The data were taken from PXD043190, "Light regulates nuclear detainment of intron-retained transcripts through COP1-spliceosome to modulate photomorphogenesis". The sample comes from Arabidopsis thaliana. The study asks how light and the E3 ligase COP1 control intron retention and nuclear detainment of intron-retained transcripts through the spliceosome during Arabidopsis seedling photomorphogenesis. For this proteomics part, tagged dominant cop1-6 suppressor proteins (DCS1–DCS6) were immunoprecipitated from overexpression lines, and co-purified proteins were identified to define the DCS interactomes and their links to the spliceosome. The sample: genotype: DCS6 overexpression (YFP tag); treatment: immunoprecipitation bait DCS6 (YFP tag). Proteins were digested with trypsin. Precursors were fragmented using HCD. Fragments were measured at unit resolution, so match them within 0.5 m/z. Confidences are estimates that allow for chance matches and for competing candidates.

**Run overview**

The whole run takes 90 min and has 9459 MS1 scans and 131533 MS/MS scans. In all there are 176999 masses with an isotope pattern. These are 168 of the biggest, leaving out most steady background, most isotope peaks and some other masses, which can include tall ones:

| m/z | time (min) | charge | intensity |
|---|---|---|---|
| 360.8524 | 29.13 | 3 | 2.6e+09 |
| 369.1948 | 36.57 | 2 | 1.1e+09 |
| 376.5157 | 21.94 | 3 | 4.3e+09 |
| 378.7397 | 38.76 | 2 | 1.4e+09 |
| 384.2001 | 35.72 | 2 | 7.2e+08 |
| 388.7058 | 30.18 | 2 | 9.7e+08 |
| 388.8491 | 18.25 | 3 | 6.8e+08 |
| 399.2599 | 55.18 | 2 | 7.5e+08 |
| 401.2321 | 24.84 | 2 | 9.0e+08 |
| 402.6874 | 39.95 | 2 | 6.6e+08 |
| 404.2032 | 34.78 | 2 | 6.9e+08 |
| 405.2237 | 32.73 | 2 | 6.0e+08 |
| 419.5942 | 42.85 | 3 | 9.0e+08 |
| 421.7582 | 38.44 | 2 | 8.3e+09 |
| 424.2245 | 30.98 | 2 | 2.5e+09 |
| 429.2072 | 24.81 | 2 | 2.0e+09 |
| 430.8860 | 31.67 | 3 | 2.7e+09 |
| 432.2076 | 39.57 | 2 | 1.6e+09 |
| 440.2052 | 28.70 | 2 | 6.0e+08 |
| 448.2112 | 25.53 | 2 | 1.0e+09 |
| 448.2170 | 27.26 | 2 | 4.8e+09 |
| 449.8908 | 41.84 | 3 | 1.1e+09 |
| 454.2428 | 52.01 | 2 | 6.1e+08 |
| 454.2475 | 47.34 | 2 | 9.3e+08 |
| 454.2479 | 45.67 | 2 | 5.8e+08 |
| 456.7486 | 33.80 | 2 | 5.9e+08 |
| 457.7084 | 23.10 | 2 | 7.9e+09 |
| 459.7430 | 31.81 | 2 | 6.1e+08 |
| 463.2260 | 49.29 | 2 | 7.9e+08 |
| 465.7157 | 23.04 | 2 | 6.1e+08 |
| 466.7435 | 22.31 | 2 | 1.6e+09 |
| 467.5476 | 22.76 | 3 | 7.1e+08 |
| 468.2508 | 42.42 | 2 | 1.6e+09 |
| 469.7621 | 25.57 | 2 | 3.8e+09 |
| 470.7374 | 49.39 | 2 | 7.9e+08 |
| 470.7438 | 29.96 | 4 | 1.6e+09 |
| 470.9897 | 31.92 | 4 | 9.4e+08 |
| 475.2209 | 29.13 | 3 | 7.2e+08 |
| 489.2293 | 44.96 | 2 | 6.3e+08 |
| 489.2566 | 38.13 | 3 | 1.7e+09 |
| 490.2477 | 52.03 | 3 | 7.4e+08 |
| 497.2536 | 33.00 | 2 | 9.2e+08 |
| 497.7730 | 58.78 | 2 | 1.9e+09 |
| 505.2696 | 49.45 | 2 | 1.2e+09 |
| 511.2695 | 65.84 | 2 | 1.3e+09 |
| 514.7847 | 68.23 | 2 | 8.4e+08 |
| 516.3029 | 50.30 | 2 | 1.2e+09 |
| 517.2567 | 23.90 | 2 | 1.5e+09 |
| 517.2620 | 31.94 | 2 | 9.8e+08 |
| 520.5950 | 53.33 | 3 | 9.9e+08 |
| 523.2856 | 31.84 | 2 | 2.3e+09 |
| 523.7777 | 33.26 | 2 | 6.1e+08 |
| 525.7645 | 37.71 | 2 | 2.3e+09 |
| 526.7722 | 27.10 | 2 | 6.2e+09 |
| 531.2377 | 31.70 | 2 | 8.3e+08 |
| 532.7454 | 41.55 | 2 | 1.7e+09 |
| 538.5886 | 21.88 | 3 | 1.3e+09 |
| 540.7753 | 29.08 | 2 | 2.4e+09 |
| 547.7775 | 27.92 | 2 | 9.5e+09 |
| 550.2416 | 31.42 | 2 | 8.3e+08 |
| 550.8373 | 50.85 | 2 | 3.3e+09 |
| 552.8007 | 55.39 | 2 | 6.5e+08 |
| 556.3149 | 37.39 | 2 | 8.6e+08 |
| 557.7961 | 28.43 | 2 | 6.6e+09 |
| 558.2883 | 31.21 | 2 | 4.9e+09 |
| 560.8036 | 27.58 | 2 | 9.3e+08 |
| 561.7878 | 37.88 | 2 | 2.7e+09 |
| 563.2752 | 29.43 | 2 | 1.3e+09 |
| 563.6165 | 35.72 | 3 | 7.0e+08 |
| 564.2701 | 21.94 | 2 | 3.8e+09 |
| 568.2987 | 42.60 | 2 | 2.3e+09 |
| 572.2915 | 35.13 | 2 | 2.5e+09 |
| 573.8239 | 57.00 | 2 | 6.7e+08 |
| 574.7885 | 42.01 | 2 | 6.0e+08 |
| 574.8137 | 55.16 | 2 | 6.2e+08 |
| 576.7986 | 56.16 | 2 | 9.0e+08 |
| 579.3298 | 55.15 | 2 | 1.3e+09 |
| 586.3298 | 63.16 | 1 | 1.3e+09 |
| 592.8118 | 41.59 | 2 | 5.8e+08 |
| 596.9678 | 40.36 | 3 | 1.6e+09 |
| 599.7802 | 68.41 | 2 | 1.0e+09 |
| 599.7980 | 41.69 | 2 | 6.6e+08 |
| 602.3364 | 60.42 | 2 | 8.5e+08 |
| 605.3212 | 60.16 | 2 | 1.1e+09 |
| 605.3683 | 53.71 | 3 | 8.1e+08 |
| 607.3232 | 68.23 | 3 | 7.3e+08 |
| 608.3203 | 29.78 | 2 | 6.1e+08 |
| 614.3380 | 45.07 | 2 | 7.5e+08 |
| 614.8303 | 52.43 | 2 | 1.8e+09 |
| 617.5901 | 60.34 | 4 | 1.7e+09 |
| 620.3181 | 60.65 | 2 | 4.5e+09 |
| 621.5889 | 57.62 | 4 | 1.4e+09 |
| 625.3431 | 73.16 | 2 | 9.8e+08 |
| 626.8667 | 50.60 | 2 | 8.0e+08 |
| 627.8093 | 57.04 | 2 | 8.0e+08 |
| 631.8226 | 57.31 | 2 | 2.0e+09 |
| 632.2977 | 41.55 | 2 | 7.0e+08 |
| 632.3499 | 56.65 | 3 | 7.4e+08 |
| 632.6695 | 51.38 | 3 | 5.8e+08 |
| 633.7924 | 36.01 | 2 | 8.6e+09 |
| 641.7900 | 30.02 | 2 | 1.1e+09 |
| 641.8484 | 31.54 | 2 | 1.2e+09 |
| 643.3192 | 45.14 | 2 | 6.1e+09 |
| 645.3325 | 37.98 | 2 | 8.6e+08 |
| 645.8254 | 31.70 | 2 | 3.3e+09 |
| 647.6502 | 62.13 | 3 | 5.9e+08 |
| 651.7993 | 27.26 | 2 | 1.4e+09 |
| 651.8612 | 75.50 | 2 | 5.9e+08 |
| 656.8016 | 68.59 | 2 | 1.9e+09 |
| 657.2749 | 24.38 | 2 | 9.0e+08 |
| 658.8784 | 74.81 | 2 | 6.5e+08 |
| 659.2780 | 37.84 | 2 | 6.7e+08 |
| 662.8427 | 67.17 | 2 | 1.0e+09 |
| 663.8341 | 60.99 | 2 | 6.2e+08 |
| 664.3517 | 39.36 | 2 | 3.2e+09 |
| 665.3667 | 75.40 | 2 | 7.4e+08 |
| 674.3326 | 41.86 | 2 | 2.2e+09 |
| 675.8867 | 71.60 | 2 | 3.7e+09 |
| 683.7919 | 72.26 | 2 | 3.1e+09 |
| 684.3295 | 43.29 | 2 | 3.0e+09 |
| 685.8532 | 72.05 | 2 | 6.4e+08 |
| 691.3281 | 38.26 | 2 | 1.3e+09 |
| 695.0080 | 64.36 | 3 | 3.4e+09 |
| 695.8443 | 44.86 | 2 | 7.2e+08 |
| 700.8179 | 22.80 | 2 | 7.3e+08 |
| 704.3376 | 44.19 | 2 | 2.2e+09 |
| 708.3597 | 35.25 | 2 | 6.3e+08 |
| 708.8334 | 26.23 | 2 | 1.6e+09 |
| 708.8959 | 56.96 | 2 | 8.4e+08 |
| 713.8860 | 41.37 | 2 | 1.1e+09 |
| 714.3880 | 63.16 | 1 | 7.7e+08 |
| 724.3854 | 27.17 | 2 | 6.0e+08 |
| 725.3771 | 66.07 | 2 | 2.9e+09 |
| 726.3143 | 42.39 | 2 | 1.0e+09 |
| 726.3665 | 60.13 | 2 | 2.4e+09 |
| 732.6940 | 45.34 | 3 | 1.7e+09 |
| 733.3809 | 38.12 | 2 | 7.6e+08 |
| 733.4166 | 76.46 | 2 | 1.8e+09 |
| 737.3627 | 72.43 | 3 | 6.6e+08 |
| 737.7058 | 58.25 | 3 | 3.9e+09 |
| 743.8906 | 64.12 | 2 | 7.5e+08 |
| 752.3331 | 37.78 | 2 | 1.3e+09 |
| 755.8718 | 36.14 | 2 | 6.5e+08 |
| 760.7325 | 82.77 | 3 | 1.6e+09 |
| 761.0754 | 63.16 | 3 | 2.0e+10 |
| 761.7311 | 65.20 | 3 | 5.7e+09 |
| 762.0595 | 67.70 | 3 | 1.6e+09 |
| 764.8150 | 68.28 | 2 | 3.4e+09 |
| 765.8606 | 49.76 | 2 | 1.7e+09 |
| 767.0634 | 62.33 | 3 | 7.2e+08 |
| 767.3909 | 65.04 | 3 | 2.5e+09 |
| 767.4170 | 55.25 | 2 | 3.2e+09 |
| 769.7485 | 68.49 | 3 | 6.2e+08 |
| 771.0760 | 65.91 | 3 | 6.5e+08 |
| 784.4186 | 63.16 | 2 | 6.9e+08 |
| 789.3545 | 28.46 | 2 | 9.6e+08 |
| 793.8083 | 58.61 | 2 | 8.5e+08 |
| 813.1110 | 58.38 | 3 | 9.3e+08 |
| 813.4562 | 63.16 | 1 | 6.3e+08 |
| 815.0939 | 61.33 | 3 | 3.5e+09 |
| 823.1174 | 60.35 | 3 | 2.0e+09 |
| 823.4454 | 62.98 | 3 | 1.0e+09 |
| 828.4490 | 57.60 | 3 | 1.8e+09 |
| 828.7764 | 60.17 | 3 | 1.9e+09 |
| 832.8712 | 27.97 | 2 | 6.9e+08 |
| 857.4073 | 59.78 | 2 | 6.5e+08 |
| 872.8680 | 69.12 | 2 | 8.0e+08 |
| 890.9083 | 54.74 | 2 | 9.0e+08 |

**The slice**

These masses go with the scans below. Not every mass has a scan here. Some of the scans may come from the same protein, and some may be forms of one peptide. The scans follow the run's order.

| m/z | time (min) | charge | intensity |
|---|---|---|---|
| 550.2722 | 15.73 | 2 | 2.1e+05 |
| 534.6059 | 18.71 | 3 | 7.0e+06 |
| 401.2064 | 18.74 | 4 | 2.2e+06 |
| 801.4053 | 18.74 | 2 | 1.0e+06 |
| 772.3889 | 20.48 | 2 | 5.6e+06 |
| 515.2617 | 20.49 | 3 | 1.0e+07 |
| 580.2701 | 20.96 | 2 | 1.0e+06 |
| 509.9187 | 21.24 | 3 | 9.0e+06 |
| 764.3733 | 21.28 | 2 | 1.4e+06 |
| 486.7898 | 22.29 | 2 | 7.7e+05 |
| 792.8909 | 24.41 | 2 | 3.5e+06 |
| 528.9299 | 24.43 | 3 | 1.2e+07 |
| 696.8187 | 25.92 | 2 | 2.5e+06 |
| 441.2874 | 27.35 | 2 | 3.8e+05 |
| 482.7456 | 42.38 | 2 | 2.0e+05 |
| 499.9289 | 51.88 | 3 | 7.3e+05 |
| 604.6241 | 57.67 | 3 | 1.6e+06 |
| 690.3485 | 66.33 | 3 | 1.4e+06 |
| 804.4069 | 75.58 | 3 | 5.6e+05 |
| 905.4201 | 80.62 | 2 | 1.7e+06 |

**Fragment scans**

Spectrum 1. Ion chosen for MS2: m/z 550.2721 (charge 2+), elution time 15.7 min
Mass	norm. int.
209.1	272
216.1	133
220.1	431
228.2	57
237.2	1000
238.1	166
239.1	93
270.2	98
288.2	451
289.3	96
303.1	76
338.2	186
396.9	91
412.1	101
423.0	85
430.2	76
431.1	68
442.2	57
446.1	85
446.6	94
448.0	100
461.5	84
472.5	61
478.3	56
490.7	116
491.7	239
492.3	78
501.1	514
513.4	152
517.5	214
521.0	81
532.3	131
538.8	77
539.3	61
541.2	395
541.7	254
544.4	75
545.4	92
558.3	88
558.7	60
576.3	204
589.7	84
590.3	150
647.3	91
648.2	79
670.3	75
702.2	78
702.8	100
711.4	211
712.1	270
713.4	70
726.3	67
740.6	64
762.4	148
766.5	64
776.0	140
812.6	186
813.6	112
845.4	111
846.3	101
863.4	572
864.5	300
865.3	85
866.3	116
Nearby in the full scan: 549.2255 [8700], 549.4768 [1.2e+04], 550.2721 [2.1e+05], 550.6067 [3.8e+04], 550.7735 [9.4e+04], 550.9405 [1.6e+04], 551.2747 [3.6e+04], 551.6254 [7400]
Proposed peptide: VHTGDSSKPAT (0.99)
Protein: hypothetical protein (At4g39150, A0A384LIF6)
Peak identities: a2+ at 209.1, b2+ at 237.2, y3-H2O+ at 270.2, y3+ at 288.2, b3+ at 338.2, b5-H2O+ at 492.3, y10++ at 501.1, precursor-H2O++ at 541.2, y6+ at 590.3, y8+ at 762.4, y9-H2O+ at 845.4, y9+ at 863.4, y9+ isotope at 864.5

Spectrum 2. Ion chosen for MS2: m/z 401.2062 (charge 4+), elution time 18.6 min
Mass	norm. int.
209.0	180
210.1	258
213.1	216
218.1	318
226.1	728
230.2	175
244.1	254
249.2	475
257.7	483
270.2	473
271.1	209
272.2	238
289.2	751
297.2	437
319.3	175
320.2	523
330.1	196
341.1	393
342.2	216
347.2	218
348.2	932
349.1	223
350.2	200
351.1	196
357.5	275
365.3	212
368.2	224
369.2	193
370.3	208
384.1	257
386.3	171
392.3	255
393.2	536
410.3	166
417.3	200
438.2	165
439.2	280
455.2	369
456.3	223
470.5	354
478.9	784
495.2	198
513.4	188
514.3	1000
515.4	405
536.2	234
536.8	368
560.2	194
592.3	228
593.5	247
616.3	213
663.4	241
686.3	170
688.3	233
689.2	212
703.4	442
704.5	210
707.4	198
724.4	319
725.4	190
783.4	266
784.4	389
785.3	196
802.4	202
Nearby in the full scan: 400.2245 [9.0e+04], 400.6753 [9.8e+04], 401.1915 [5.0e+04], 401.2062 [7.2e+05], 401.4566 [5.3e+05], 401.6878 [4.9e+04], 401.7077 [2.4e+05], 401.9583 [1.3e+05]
Proposed peptide: QVHPDKNPGDPQAAK (0.99)
Protein: hypothetical protein (At4g39150, A0A384LIF6)
Peak identities: y2+ at 218.1, y3-NH3+ at 272.2, y3+ at 289.2, b3-H2O+ at 347.2, b3+ at 365.3, y8++ at 392.3, b7++ at 410.3, y4+ at 417.3, y10++ at 513.4, y5+ at 514.3, y5+ isotope at 515.4, b5-NH3+ at 560.2, b11++ at 593.5, y7+ at 686.3, b6-NH3+ or y13++ at 688.3, y8+ at 783.4

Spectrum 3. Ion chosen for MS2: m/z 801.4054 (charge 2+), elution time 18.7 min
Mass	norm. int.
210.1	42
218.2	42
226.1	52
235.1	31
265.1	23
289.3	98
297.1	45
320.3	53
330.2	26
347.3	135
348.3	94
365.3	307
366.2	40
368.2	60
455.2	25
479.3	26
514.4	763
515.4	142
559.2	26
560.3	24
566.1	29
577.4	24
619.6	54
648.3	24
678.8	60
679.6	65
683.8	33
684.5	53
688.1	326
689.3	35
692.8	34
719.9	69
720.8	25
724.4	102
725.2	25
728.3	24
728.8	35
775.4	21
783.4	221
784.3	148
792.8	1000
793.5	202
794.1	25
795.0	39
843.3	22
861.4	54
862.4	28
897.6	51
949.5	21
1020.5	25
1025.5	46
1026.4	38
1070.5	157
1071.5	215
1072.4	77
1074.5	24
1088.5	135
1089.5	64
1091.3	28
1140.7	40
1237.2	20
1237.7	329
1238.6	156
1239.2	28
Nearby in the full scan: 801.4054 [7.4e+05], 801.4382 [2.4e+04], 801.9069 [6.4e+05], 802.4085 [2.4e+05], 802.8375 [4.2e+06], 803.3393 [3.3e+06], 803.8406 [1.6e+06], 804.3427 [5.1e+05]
The same neutral mass as scan 2, at another charge and at about the same time. Shared peaks include scan 2's b3+, y2+, y3+, y5+ and y8+.
Proposed peptide: QVHPDKNPGDPQAAK (0.99)
Protein: hypothetical protein (At4g39150, A0A384LIF6)
Peak identities: b2-H2O+ at 210.1, y2+ at 218.2, y3+ at 289.3, b3-H2O+ at 347.3, b3+ at 365.3, b3+ isotope at 366.2, y5+ at 514.4, y5+ isotope at 515.4, b5-H2O+ at 559.2, b5+ at 577.4, y13++ at 688.1, y8+ at 783.4, precursor-H2O++ at 792.8, y9+ at 897.6, y10+ at 1025.5, y10+ isotope at 1026.4, b10-H2O+ at 1070.5, b10-NH3+ at 1071.5, b10-NH3+ isotope at 1072.4, b10+ at 1088.5, b10+ isotope at 1089.5, y11+ at 1140.7, y12+ at 1237.7, y12+ isotope at 1238.6

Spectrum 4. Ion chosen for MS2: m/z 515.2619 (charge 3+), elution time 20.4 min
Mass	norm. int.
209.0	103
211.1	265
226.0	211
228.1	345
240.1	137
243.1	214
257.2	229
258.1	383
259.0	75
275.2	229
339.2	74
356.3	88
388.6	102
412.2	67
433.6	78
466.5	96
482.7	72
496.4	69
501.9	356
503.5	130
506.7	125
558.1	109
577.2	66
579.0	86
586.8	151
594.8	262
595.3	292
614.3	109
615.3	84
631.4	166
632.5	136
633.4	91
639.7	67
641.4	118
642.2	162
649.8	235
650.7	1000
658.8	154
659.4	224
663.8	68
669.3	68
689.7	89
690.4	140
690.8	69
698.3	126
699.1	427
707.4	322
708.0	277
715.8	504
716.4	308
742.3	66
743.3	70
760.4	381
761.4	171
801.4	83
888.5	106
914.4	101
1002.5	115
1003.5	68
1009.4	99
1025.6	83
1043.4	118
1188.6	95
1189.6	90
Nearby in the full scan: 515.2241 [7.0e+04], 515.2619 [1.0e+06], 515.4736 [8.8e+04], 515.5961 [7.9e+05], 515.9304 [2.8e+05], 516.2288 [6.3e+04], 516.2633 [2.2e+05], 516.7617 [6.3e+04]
Proposed peptide: LNQGENKEENIQK (0.99)
Protein: hypothetical protein (At4g39150, A0A384LIF6)
Peak identities: b2-NH3+ at 211.1, b2+ at 228.1, y2-H2O+ at 257.2, y2+ at 275.2, b3-NH3+ at 339.2, b3+ at 356.3, y8++ at 501.9, b10++ at 579.0, y10++ at 594.8, y5+ at 631.4, y11-H2O++ at 649.8, y11++ at 658.8, b12-H2O++ at 690.4, b12++ at 699.1, y12++ at 715.8, y6-H2O+ at 742.3, y6-NH3+ at 743.3, y6+ at 760.4, y6+ isotope at 761.4, y7+ at 888.5, y8+ at 1002.5, y8+ isotope at 1003.5, y10+ at 1188.6

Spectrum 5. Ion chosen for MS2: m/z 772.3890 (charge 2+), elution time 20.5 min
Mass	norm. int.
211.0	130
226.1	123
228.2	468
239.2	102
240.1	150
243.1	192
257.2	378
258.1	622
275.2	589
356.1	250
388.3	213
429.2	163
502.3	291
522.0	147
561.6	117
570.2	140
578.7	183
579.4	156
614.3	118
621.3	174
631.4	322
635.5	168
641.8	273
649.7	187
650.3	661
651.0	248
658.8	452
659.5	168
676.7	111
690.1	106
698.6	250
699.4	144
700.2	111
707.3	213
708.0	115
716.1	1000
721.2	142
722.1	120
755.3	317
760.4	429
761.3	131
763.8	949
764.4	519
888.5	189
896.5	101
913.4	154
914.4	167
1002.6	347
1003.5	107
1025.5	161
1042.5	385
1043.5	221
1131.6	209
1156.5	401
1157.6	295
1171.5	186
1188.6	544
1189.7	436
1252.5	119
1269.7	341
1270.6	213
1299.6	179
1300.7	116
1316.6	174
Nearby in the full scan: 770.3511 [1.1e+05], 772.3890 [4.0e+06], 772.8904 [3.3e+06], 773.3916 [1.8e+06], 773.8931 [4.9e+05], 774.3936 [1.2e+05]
The same neutral mass as scan 4, at another charge and at about the same time. The peaks in common include that scan's y2+, y5+, y6+, y7+, y8+, y10+, y11++ and y12++.
Proposed peptide: LNQGENKEENIQK (0.99)
Protein: hypothetical protein (At4g39150, A0A384LIF6)
Peak identities: b2-NH3+ at 211.0, b2+ at 228.2, y2-H2O+ at 257.2, y2+ at 275.2, b3+ at 356.1, y3+ at 388.3, y4+ at 502.3, b9++ at 522.0, b10++ at 578.7, y5-NH3+ at 614.3, y5+ at 631.4, b11++ at 635.5, y11++ at 658.8, y12++ at 716.1, y6+ at 760.4, y6+ isotope at 761.3, precursor-H2O++ at 763.8, y7+ at 888.5, b8-NH3+ at 896.5, b8+ at 913.4, y8+ at 1002.6, y8+ isotope at 1003.5, b9-NH3+ at 1025.5, b9+ at 1042.5, b9+ isotope at 1043.5, y9+ at 1131.6, b10+ at 1156.5, b10+ isotope at 1157.6, y10-NH3+ at 1171.5, y10+ at 1188.6, y10+ isotope at 1189.7, b11-NH3+ at 1252.5, b11+ at 1269.7, b11+ isotope at 1270.6, y11-NH3+ at 1299.6, y11-NH3+ isotope at 1300.7, y11+ at 1316.6

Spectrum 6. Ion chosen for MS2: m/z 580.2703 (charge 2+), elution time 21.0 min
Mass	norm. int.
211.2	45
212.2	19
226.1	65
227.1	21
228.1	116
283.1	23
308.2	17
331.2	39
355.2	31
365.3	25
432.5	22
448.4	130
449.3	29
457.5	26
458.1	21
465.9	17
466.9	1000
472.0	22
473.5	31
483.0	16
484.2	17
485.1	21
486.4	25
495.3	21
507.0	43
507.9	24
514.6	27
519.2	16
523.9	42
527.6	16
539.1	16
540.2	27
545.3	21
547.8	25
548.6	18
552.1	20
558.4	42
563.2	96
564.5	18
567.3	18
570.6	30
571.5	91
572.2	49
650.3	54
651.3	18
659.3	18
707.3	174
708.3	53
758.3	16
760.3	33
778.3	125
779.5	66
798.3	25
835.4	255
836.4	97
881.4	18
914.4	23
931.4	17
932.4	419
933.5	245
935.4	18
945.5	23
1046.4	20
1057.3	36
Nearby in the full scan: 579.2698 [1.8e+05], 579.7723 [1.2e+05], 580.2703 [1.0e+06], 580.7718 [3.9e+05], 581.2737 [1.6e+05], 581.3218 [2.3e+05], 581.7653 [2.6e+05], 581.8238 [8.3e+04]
Proposed peptide: INPGAGSDSGER (0.99)
Protein: Lon protease homolog 2, peroxisomal (LON2, O64948)
Peak identities: b2-NH3+ at 211.2, b2+ at 228.1, b3-NH3+ at 308.2, b4-NH3+ at 365.3, y4+ at 448.4, y4+ isotope at 449.3, y10++ at 466.9, y11++ at 523.9, y5-H2O+ at 545.3, y5+ at 563.2, precursor-H2O++ at 571.5, y6+ at 650.3, y6+ isotope at 651.3, y7+ at 707.3, y7+ isotope at 708.3, y8-H2O+ at 760.3, y8+ at 778.3, y8+ isotope at 779.5, y9+ at 835.4, y9+ isotope at 836.4, y10-H2O+ at 914.4, y10+ at 932.4, y10+ isotope at 933.5

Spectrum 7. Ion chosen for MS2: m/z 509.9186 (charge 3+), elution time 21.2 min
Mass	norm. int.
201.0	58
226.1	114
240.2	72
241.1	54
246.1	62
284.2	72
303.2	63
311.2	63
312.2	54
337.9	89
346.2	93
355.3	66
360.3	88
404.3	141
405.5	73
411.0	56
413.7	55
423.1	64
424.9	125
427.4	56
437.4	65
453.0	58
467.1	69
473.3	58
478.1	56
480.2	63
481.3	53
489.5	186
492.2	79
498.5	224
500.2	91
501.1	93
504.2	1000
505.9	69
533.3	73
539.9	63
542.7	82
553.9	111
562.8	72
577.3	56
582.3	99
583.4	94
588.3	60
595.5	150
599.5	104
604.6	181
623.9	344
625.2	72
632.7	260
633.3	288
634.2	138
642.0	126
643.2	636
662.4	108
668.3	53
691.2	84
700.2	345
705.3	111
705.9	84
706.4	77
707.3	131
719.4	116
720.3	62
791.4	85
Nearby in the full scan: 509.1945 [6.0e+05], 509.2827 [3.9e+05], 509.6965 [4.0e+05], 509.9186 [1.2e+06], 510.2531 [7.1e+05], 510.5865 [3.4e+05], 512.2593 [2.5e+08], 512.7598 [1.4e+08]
Proposed peptide: ENSLRHEEETGVK (0.99)
Protein: hypothetical protein (At4g39150, A0A384LIF6)
Peak identities: b2-H2O+ at 226.1, y2+ at 246.1, b6-H2O++ at 360.3, y4+ at 404.3, b7-H2O++ at 424.9, b8++ at 498.5, precursor-H2O+++ at 504.2, y5+ at 533.3, y9++ at 542.7, b9-H2O++ at 553.9, b9++ at 562.8, b5-H2O+ at 582.3, y10++ at 599.5, b11-H2O++ at 632.7, b11++ at 642.0, y11++ at 643.2, y6+ at 662.4, y12++ at 700.2, b6-H2O+ at 719.4, y7+ at 791.4

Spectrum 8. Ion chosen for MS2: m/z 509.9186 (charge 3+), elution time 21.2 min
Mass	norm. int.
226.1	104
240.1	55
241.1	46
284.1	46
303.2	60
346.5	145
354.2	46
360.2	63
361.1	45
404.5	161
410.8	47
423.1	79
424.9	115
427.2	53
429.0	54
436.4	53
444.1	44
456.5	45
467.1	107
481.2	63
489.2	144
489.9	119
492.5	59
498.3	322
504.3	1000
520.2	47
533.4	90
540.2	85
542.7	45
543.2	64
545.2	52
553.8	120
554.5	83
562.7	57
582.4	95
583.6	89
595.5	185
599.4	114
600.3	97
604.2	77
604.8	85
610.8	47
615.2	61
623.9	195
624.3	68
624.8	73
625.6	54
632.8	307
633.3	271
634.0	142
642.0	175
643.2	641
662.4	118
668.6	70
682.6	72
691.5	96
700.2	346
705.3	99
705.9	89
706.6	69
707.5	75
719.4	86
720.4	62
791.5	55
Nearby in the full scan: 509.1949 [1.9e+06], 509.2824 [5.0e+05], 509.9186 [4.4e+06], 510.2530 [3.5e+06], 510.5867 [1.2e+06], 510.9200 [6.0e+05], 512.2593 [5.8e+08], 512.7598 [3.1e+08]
The same precursor as scan 7 and at about the same time. Recurring here: scan 7's b11++, y4+, y5+, y6+, y7+, y10++, y11++ and y12++.
Proposed peptide: ENSLRHEEETGVK (0.99)
Protein: hypothetical protein (At4g39150, A0A384LIF6)
Peak identities: b2-H2O+ at 226.1, y4+ at 404.5, b7-H2O++ at 424.9, b4-NH3+ at 427.2, y12+++ at 467.1, b8++ at 498.3, precursor-H2O+++ at 504.3, y5+ at 533.4, b9-H2O++ at 553.8, b5-H2O+ at 582.4, y10++ at 599.4, b11-H2O++ at 632.8, b11++ at 642.0, y11++ at 643.2, y6+ at 662.4, y12++ at 700.2, b6-H2O+ at 719.4, y7+ at 791.5

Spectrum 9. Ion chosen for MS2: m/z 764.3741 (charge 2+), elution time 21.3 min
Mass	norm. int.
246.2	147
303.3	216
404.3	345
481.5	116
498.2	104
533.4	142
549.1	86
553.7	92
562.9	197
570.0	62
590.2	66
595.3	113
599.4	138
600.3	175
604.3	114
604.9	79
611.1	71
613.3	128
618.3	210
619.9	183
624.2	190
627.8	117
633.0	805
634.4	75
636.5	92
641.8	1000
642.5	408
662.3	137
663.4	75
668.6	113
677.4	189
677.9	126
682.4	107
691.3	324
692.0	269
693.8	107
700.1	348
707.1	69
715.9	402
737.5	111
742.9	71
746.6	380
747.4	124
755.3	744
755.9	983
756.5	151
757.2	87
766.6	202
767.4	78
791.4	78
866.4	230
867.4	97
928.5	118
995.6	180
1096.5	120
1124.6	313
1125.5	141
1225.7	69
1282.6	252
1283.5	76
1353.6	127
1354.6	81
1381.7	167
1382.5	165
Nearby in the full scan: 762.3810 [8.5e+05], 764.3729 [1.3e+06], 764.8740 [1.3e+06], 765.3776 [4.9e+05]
Same neutral mass as scan 7, in a different charge state and at about the same time. The peaks in common include that scan's b11++, y2+, y4+, y5+, y6+, y7+, y10++ and y12++.
Proposed peptide: ENSLRHEEETGVK (0.99)
Protein: hypothetical protein (At4g39150, A0A384LIF6)
Peak identities: y2+ at 246.2, y3+ at 303.3, y4+ at 404.3, y5+ at 533.4, b9++ at 562.9, y10++ at 599.4, b5+ at 600.3, b11++ at 641.8, y6+ at 662.3, y6+ isotope at 663.4, b12++ at 691.3, y12++ at 700.1, b6+ at 737.5, precursor-H2O++ at 755.3, y7+ at 791.4, b7+ at 866.4, b7+ isotope at 867.4, y8+ at 928.5, b8+ at 995.6, a9+ at 1096.5, b9+ at 1124.6, b9+ isotope at 1125.5, b10+ at 1225.7, b11+ at 1282.6, b11+ isotope at 1283.5, b12+ at 1381.7, b12+ isotope at 1382.5

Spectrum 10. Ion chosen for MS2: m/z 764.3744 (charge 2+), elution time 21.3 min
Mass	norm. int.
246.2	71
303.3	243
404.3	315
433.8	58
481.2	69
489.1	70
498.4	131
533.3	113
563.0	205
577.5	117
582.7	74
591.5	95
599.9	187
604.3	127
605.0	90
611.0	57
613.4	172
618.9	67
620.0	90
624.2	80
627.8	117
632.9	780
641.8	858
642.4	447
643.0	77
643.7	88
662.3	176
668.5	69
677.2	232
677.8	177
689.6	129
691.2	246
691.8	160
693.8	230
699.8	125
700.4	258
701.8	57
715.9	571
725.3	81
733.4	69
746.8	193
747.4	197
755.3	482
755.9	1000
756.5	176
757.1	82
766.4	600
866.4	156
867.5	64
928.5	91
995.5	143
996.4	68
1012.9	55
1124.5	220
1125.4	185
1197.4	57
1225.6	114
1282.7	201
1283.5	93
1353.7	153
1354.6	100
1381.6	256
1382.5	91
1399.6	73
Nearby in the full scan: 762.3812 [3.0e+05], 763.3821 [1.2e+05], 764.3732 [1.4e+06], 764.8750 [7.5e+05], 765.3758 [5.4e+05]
Same neutral mass as scan 7, in a different charge state and at about the same time. The peaks in common include that scan's b8++, b9++, b11++, y2+, y4+, y5+, y6+ and y12++.
Proposed peptide: ENSLRHEEETGVK (0.99)
Protein: hypothetical protein (At4g39150, A0A384LIF6)
Peak identities: y2+ at 246.2, y3+ at 303.3, y4+ at 404.3, b7++ at 433.8, b8++ at 498.4, y5+ at 533.3, b9++ at 563.0, b10++ at 613.4, b11-H2O++ at 632.9, b11++ at 641.8, y6+ at 662.3, y12++ at 699.8, precursor-H2O++ at 755.3, b7+ at 866.4, b7+ isotope at 867.5, y8+ at 928.5, b8+ at 995.5, b8+ isotope at 996.4, b9+ at 1124.5, b9+ isotope at 1125.4, b10+ at 1225.6, b11+ at 1282.7, b12+ at 1381.6, b12+ isotope at 1382.5

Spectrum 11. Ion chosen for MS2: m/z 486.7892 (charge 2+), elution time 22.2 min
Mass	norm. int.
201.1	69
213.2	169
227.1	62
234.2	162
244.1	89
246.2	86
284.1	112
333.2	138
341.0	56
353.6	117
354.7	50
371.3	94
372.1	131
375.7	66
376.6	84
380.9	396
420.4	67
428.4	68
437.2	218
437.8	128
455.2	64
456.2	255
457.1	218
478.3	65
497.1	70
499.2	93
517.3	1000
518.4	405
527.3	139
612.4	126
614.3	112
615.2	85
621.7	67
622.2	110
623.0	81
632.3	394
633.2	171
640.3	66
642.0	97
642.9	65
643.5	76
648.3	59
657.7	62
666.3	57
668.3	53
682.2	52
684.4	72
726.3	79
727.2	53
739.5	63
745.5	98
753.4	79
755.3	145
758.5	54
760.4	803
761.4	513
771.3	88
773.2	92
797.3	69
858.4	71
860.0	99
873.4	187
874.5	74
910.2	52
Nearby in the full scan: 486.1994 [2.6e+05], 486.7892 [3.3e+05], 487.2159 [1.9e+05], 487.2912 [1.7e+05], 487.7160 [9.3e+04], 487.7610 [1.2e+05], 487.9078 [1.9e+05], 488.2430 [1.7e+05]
Proposed peptide: VLKDPSVSK (0.99)
Protein: hypothetical protein (At4g39150, A0A384LIF6)
Peak identities: b2+ at 213.2, y2+ at 234.2, y3+ at 333.2, y7++ at 380.9, y8++ at 437.2, b4+ at 456.2, y5-H2O+ at 499.2, y5+ at 517.3, y5+ isotope at 518.4, y6-H2O+ at 614.3, y6+ at 632.3, y6+ isotope at 633.2, b6+ at 640.3, b7+ at 739.5, y7+ at 760.4, y7+ isotope at 761.4, y8+ at 873.4, y8+ isotope at 874.5

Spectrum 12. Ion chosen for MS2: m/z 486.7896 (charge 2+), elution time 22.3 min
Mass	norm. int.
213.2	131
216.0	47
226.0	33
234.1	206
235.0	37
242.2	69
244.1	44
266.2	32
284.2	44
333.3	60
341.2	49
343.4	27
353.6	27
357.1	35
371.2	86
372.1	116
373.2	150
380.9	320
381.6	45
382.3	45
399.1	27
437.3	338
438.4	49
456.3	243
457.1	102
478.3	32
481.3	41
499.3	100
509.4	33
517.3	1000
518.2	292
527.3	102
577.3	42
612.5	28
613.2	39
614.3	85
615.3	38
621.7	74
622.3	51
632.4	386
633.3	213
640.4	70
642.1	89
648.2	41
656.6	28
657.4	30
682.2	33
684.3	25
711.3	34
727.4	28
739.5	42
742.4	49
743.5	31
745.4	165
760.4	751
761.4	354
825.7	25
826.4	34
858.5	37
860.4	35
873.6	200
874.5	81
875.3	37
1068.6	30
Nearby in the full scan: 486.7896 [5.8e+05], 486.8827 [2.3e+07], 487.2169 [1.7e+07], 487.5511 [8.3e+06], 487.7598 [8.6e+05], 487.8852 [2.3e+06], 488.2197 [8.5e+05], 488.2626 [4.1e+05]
The same precursor as scan 11 and at about the same time. The peaks in common include that scan's y2+, y3+, y5+, y6+, y7+, y7++, y8+ and y8++.
Proposed peptide: VLKDPSVSK (0.99)
Protein: hypothetical protein (At4g39150, A0A384LIF6)
Peak identities: b2+ at 213.2, y2-H2O+ at 216.0, y2+ at 234.1, y3+ at 333.3, b3+ at 341.2, y7++ at 380.9, y8++ at 437.3, b4+ at 456.3, b4+ isotope at 457.1, y5-H2O+ at 499.3, y5+ at 517.3, y5+ isotope at 518.2, y6-H2O+ at 614.3, b6-H2O+ at 622.3, y6+ at 632.4, y6+ isotope at 633.3, b6+ at 640.4, b7+ at 739.5, y7-H2O+ at 742.4, y7+ at 760.4, y7+ isotope at 761.4, y8+ at 873.6, y8+ isotope at 874.5

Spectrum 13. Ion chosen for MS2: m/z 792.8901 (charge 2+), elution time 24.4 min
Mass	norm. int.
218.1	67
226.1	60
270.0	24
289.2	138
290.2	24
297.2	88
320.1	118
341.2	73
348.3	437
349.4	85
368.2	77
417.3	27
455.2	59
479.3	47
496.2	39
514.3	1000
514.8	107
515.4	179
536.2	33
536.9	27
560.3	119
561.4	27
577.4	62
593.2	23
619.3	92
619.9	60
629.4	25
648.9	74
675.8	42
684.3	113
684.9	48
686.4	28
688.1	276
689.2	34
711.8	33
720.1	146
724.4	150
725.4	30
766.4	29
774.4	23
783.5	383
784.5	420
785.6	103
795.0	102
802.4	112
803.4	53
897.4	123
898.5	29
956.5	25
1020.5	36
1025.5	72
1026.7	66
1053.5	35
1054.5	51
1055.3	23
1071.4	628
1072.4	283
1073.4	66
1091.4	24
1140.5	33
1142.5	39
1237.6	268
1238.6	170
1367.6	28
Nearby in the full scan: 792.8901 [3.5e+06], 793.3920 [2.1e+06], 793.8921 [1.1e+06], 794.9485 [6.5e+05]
Relative to scan 2, this peptide measures about 17.03 Da lighter. The peaks in common include scan 2's y2+, y3+, y4+, y5+, y7+ and y8+. Shifted by that mass: scan 2's b3+ to 348.3.
Proposed peptide: [Gln->pyro-Glu]-QVHPDKNPGDPQAAK (0.99)
Protein: hypothetical protein (At4g39150, A0A384LIF6)
Peak identities: y2+ at 218.1, y3+ at 289.2, a3+ at 320.1, b3+ at 348.3, y4+ at 417.3, y5-H2O+ at 496.2, y5+ at 514.3, b5+ at 560.3, b5+ isotope at 561.4, y12++ at 619.3, y6+ at 629.4, b13++ at 684.3, y7+ at 686.4, y13++ at 688.1, b14++ at 720.1, y8-NH3+ at 766.4, a7+ at 774.4, y8+ at 783.5, b7+ at 802.4, b7+ isotope at 803.4, y9+ at 897.4, y9+ isotope at 898.5, b9+ at 956.5, y10+ at 1025.5, b10-H2O+ at 1053.5, b10-NH3+ at 1054.5, b10-NH3+ isotope at 1055.3, b10+ at 1071.4, b10+ isotope at 1072.4, y12+ at 1237.6, y12+ isotope at 1238.6, b13+ at 1367.6

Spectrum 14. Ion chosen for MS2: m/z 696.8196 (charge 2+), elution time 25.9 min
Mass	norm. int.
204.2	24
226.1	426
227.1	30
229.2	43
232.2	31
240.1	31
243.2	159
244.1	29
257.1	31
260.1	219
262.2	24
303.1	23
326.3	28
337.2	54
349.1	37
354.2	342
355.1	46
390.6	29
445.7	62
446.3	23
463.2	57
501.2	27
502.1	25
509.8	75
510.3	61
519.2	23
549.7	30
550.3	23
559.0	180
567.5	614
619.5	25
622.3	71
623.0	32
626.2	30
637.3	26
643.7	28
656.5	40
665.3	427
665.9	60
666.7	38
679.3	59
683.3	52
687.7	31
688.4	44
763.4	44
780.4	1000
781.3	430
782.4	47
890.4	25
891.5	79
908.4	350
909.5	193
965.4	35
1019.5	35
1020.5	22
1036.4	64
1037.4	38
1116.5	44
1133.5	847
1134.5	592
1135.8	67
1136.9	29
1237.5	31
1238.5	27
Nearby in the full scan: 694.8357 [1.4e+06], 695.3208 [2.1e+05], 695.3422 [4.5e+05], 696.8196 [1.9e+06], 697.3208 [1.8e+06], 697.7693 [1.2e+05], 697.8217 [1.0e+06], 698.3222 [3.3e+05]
Proposed peptide: MQPQQPGYNSSR (0.99)
Protein: Lon protease homolog 2, peroxisomal (LON2, O64948)
Peak identities: a2+ at 232.2, b2-NH3+ at 243.2, b2+ at 260.1, y2+ at 262.2, y3+ at 349.1, y4+ at 463.2, y10++ at 567.5, y5+ at 626.2, y6+ at 683.3, y7-NH3+ at 763.4, y7+ at 780.4, y7+ isotope at 781.3, y8-H2O+ at 890.4, y8-NH3+ at 891.5, y8+ at 908.4, y8+ isotope at 909.5, y9-NH3+ at 1019.5, y9-NH3+ isotope at 1020.5, y9+ at 1036.4, y9+ isotope at 1037.4, y10-NH3+ at 1116.5, y10+ at 1133.5, y10+ isotope at 1134.5

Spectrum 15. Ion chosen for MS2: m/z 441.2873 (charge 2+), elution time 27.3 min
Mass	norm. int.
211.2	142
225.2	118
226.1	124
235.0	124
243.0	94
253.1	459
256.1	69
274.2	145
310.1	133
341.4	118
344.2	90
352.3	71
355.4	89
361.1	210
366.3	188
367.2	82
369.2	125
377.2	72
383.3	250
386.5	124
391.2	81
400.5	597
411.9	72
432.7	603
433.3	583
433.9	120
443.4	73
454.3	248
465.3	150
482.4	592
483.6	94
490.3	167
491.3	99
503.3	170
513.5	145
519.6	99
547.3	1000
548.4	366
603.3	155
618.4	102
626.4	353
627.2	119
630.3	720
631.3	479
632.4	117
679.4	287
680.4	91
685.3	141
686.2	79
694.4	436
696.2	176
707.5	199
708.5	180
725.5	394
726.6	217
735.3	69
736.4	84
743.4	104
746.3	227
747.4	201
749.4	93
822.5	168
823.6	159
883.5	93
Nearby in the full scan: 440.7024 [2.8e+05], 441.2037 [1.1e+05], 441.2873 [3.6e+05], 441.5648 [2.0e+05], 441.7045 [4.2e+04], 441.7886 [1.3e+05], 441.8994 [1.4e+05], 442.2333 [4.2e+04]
Proposed peptide: RVILPQR (0.98)
Protein: Lon protease homolog 2, peroxisomal (LON2, O64948)
Peak identities: b2+ at 256.1, a3+ at 341.4, b3-NH3+ at 352.3, b3+ at 369.2, y3-NH3+ at 383.3, precursor-H2O++ at 432.7, b4+ at 482.4, b4+ isotope at 483.6, y4+ at 513.5, y5+ at 626.4, y5+ isotope at 627.2, b6+ at 707.5, y6+ at 725.5, y6+ isotope at 726.6

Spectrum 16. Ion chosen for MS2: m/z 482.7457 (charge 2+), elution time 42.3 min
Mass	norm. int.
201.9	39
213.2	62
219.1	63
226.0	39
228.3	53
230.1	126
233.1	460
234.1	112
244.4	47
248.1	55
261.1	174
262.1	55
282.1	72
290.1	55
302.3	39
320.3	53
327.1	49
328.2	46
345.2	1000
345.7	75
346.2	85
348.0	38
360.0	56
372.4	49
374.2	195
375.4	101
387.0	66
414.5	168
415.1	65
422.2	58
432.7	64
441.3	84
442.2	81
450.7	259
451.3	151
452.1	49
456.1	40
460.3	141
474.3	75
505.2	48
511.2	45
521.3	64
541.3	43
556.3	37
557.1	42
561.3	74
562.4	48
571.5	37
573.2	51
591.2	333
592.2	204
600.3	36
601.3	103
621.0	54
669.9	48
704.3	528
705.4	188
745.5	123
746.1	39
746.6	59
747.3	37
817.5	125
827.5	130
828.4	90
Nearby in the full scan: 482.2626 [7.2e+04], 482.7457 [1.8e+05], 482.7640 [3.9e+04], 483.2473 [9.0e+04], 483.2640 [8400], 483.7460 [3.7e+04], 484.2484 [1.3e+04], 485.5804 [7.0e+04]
Proposed peptide: M[Oxidation]LLMDPTK (0.99)
Protein: Cyclin-dependent kinase A-1 (CDKA-1, P24100)
Peak identities: y2-H2O+ at 230.1, a2+ at 233.1, y2+ at 248.1, b2+ at 261.1, y3+ at 345.2, b3+ at 374.2, y4+ at 460.3, b4+ at 505.2, y5-H2O+ at 573.2, y5+ at 591.2, y6+ at 704.3, y6+ isotope at 705.4, y7+ at 817.5

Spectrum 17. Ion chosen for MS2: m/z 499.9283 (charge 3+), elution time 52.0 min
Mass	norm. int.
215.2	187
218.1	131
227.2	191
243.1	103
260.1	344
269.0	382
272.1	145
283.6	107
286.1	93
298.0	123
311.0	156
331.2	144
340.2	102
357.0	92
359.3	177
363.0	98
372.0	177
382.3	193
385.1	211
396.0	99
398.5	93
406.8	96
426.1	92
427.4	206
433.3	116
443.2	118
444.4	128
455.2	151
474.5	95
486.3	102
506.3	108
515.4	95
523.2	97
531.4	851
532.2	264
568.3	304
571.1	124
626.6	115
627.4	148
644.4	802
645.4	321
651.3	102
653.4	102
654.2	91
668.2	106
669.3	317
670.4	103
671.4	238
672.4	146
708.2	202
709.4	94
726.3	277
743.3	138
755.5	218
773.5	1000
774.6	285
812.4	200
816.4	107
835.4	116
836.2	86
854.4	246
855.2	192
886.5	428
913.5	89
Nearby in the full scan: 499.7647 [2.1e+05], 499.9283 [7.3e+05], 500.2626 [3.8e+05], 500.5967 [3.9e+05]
Proposed peptide: GEMHLTGQLGDVIK (0.99)
Protein: Lon protease homolog 2, peroxisomal (LON2, O64948)
Peak identities: y2+ at 260.1, y3+ at 359.3, b4+ at 455.2, y5+ at 531.4, y5+ isotope at 532.2, b5+ at 568.3, y6+ at 644.4, y6+ isotope at 645.4, b6-H2O+ at 651.3, b6+ at 669.3, b6+ isotope at 670.4, b7+ at 726.3, b8+ at 854.4

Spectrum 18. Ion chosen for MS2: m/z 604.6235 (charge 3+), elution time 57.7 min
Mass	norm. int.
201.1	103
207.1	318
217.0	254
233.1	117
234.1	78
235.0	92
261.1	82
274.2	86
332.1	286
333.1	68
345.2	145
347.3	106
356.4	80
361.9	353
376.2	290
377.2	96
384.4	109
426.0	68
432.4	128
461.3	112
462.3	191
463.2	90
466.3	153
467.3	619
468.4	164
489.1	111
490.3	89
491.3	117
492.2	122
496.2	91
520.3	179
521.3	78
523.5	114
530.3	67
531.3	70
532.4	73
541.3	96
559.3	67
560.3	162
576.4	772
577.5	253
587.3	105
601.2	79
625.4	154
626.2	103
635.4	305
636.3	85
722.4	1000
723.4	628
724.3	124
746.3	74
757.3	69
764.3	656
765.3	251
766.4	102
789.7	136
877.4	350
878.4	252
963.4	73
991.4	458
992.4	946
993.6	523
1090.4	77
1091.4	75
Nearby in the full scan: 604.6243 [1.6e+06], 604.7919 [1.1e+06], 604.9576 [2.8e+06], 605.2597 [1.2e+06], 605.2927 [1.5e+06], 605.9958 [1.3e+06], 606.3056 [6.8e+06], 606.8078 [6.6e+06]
Proposed peptide: SFNDHYLNVPYDLSK (0.99)
Protein: Lon protease homolog 2, peroxisomal (LON2, O64948)
Peak identities: a2+ at 207.1, b2-H2O+ or y2-NH3+ at 217.0, b2+ at 235.0, b3-NH3+ at 332.1, y3+ at 347.3, y6++ at 361.9, y4+ at 462.3, b8++ at 496.2, b5+ at 601.2, y5+ at 625.4, y6+ at 722.4, b6-H2O+ at 746.3, b6+ at 764.3, b6+ isotope at 765.3, y13++ or b13++ at 789.7, b7+ at 877.4, b7+ isotope at 878.4, b8+ at 991.4, b9+ at 1090.4

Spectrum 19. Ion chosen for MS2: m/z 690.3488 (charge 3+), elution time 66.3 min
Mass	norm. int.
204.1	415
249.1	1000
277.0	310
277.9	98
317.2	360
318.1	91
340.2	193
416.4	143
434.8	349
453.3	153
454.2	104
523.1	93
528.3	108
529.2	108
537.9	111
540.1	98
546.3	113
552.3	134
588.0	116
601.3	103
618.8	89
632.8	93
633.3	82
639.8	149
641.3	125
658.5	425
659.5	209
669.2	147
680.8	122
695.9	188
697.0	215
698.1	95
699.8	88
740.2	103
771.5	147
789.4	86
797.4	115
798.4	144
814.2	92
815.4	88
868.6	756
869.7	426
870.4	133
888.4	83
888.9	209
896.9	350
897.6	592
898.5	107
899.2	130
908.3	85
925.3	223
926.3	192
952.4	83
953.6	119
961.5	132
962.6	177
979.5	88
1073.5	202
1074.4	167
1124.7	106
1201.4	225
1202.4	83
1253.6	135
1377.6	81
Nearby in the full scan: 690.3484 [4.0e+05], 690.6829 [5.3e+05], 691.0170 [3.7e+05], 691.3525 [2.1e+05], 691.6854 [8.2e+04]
Proposed peptide: FEDTWHEQQPIELVLGK (0.99)
Protein: Peptidyl-prolyl cis-trans isomerase FKBP42 (FKBP42, Q9LDC0)
Peak identities: y2+ at 204.1, a2+ at 249.1, b2+ at 277.0, y3+ at 317.2, y4+ at 416.4, y8++ at 434.8, b8-H2O++ at 528.3, b9++ at 601.3, y6+ at 658.5, y6+ isotope at 659.5, y12++ at 695.9, y7+ at 771.5, y13++ at 789.4, b6-H2O+ at 798.4, y8+ at 868.6, y8+ isotope at 869.7, y15++ at 896.9, y16++ at 961.5, b8+ at 1073.5, b8+ isotope at 1074.4, y10+ at 1124.7, b9+ at 1201.4, b9+ isotope at 1202.4, y11+ at 1253.6

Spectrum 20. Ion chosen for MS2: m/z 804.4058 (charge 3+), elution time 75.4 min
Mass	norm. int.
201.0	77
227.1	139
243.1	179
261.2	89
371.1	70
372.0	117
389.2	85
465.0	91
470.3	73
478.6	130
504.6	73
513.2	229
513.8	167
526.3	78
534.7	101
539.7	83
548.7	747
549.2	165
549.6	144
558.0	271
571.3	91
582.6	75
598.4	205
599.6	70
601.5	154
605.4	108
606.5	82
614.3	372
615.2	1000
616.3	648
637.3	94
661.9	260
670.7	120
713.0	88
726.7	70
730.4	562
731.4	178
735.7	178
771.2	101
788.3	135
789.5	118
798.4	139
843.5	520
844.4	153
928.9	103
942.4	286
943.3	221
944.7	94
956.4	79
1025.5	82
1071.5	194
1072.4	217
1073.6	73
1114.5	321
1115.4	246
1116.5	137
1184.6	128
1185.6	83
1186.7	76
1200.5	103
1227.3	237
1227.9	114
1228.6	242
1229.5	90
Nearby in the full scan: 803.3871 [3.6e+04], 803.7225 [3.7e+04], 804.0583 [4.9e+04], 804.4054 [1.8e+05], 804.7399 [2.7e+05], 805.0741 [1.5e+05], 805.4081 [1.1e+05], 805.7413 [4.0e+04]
Proposed peptide: TGSDVRGDPASALLEVLDPEQNK (0.99)
Protein: Lon protease homolog 2, peroxisomal (LON2, O64948)
Peak identities: y2-H2O+ at 243.1, y2+ at 261.2, y3-H2O+ at 371.1, y3+ at 389.2, b10++ at 478.6, b11-H2O++ at 513.2, b12-H2O++ at 548.7, b12++ at 558.0, b13-H2O++ at 605.4, b13++ at 614.3, y5+ at 615.2, b14-H2O++ at 661.9, b14++ at 670.7, y6+ at 730.4, y6+ isotope at 731.4, b8+ at 788.3, precursor-H2O+++ at 798.4, y7+ at 843.5, y7+ isotope at 844.4, y8+ at 942.4, y8+ isotope at 943.3, b10+ at 956.4, y9+ at 1071.5, b12+ at 1114.5, b12+ isotope at 1115.4, y10+ at 1184.6, y10+ isotope at 1185.6

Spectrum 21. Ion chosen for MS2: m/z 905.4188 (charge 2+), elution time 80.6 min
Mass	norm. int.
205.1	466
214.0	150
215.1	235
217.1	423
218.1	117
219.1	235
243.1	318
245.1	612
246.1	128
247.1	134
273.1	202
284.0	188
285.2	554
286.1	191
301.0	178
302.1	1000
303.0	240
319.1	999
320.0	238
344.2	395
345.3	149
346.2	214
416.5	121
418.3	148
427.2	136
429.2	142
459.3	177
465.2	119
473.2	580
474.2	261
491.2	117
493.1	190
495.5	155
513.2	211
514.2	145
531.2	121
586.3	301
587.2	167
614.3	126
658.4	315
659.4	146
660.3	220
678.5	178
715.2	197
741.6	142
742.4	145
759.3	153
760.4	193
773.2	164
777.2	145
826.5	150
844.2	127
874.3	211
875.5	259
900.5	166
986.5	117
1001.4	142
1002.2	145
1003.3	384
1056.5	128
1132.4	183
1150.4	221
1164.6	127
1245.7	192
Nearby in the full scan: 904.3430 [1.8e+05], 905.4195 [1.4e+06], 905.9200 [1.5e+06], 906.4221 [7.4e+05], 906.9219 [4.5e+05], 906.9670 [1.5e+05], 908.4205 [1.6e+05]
Proposed peptide: LEPFVEGQTDEFVNW (0.99)
Protein: hypothetical protein (At4g39150, A0A384LIF6)
Peak identities: y1+ at 205.1, a2+ at 215.1, b2+ at 243.1, y2-H2O+ at 301.0, y2-NH3+ at 302.1, y2+ at 319.1, y3+ at 418.3, a4+ at 459.3, b5+ at 586.3, b6+ at 715.2, b8+ at 900.5, b9+ at 1001.4, b11+ at 1245.7

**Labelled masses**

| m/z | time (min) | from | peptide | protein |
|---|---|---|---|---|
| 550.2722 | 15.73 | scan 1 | VHTGDSSKPAT | hypothetical protein (A0A384LIF6) |
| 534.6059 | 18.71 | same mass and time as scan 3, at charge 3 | QVHPDKNPGDPQAAK | hypothetical protein (A0A384LIF6) |
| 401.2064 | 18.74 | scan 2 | QVHPDKNPGDPQAAK | hypothetical protein (A0A384LIF6) |
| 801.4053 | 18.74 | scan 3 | QVHPDKNPGDPQAAK | hypothetical protein (A0A384LIF6) |
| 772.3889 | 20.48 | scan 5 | LNQGENKEENIQK | hypothetical protein (A0A384LIF6) |
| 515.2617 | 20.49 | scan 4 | LNQGENKEENIQK | hypothetical protein (A0A384LIF6) |
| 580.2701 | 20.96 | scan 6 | INPGAGSDSGER | LON2 |
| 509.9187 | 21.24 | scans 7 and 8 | ENSLRHEEETGVK | hypothetical protein (A0A384LIF6) |
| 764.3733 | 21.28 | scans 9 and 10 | ENSLRHEEETGVK | hypothetical protein (A0A384LIF6) |
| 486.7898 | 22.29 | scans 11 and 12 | VLKDPSVSK | hypothetical protein (A0A384LIF6) |
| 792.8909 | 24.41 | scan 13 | [Gln->pyro-Glu]-QVHPDKNPGDPQAAK | hypothetical protein (A0A384LIF6) |
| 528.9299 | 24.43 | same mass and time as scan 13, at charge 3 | [Gln->pyro-Glu]-QVHPDKNPGDPQAAK | hypothetical protein (A0A384LIF6) |
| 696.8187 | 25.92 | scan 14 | MQPQQPGYNSSR | LON2 |
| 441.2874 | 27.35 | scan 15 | RVILPQR | LON2 |
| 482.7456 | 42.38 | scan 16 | M[Oxidation]LLMDPTK | CDKA-1 |
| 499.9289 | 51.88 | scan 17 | GEMHLTGQLGDVIK | LON2 |
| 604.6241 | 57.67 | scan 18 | SFNDHYLNVPYDLSK | LON2 |
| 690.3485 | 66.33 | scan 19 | FEDTWHEQQPIELVLGK | FKBP42 |
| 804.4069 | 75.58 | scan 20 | TGSDVRGDPASALLEVLDPEQNK | LON2 |
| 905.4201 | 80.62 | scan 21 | LEPFVEGQTDEFVNW | hypothetical protein (A0A384LIF6) |

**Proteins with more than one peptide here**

- Scans 1, 2, 3, 4, 5, 7, 8, 9, 10, 11, 12, 13 and 21: 6 peptides of hypothetical protein (At4g39150, A0A384LIF6). These scans cover residues 32-46, 150-164, 243-255, 287-295 and 322-345 of its 345 residues.
- Scans 6, 14, 15, 17, 18 and 20: 6 peptides of Lon protease homolog 2, peroxisomal (LON2, O64948). These scans cover residues 71-82, 332-343, 480-517, 722-735 and 837-843 of its 888 residues.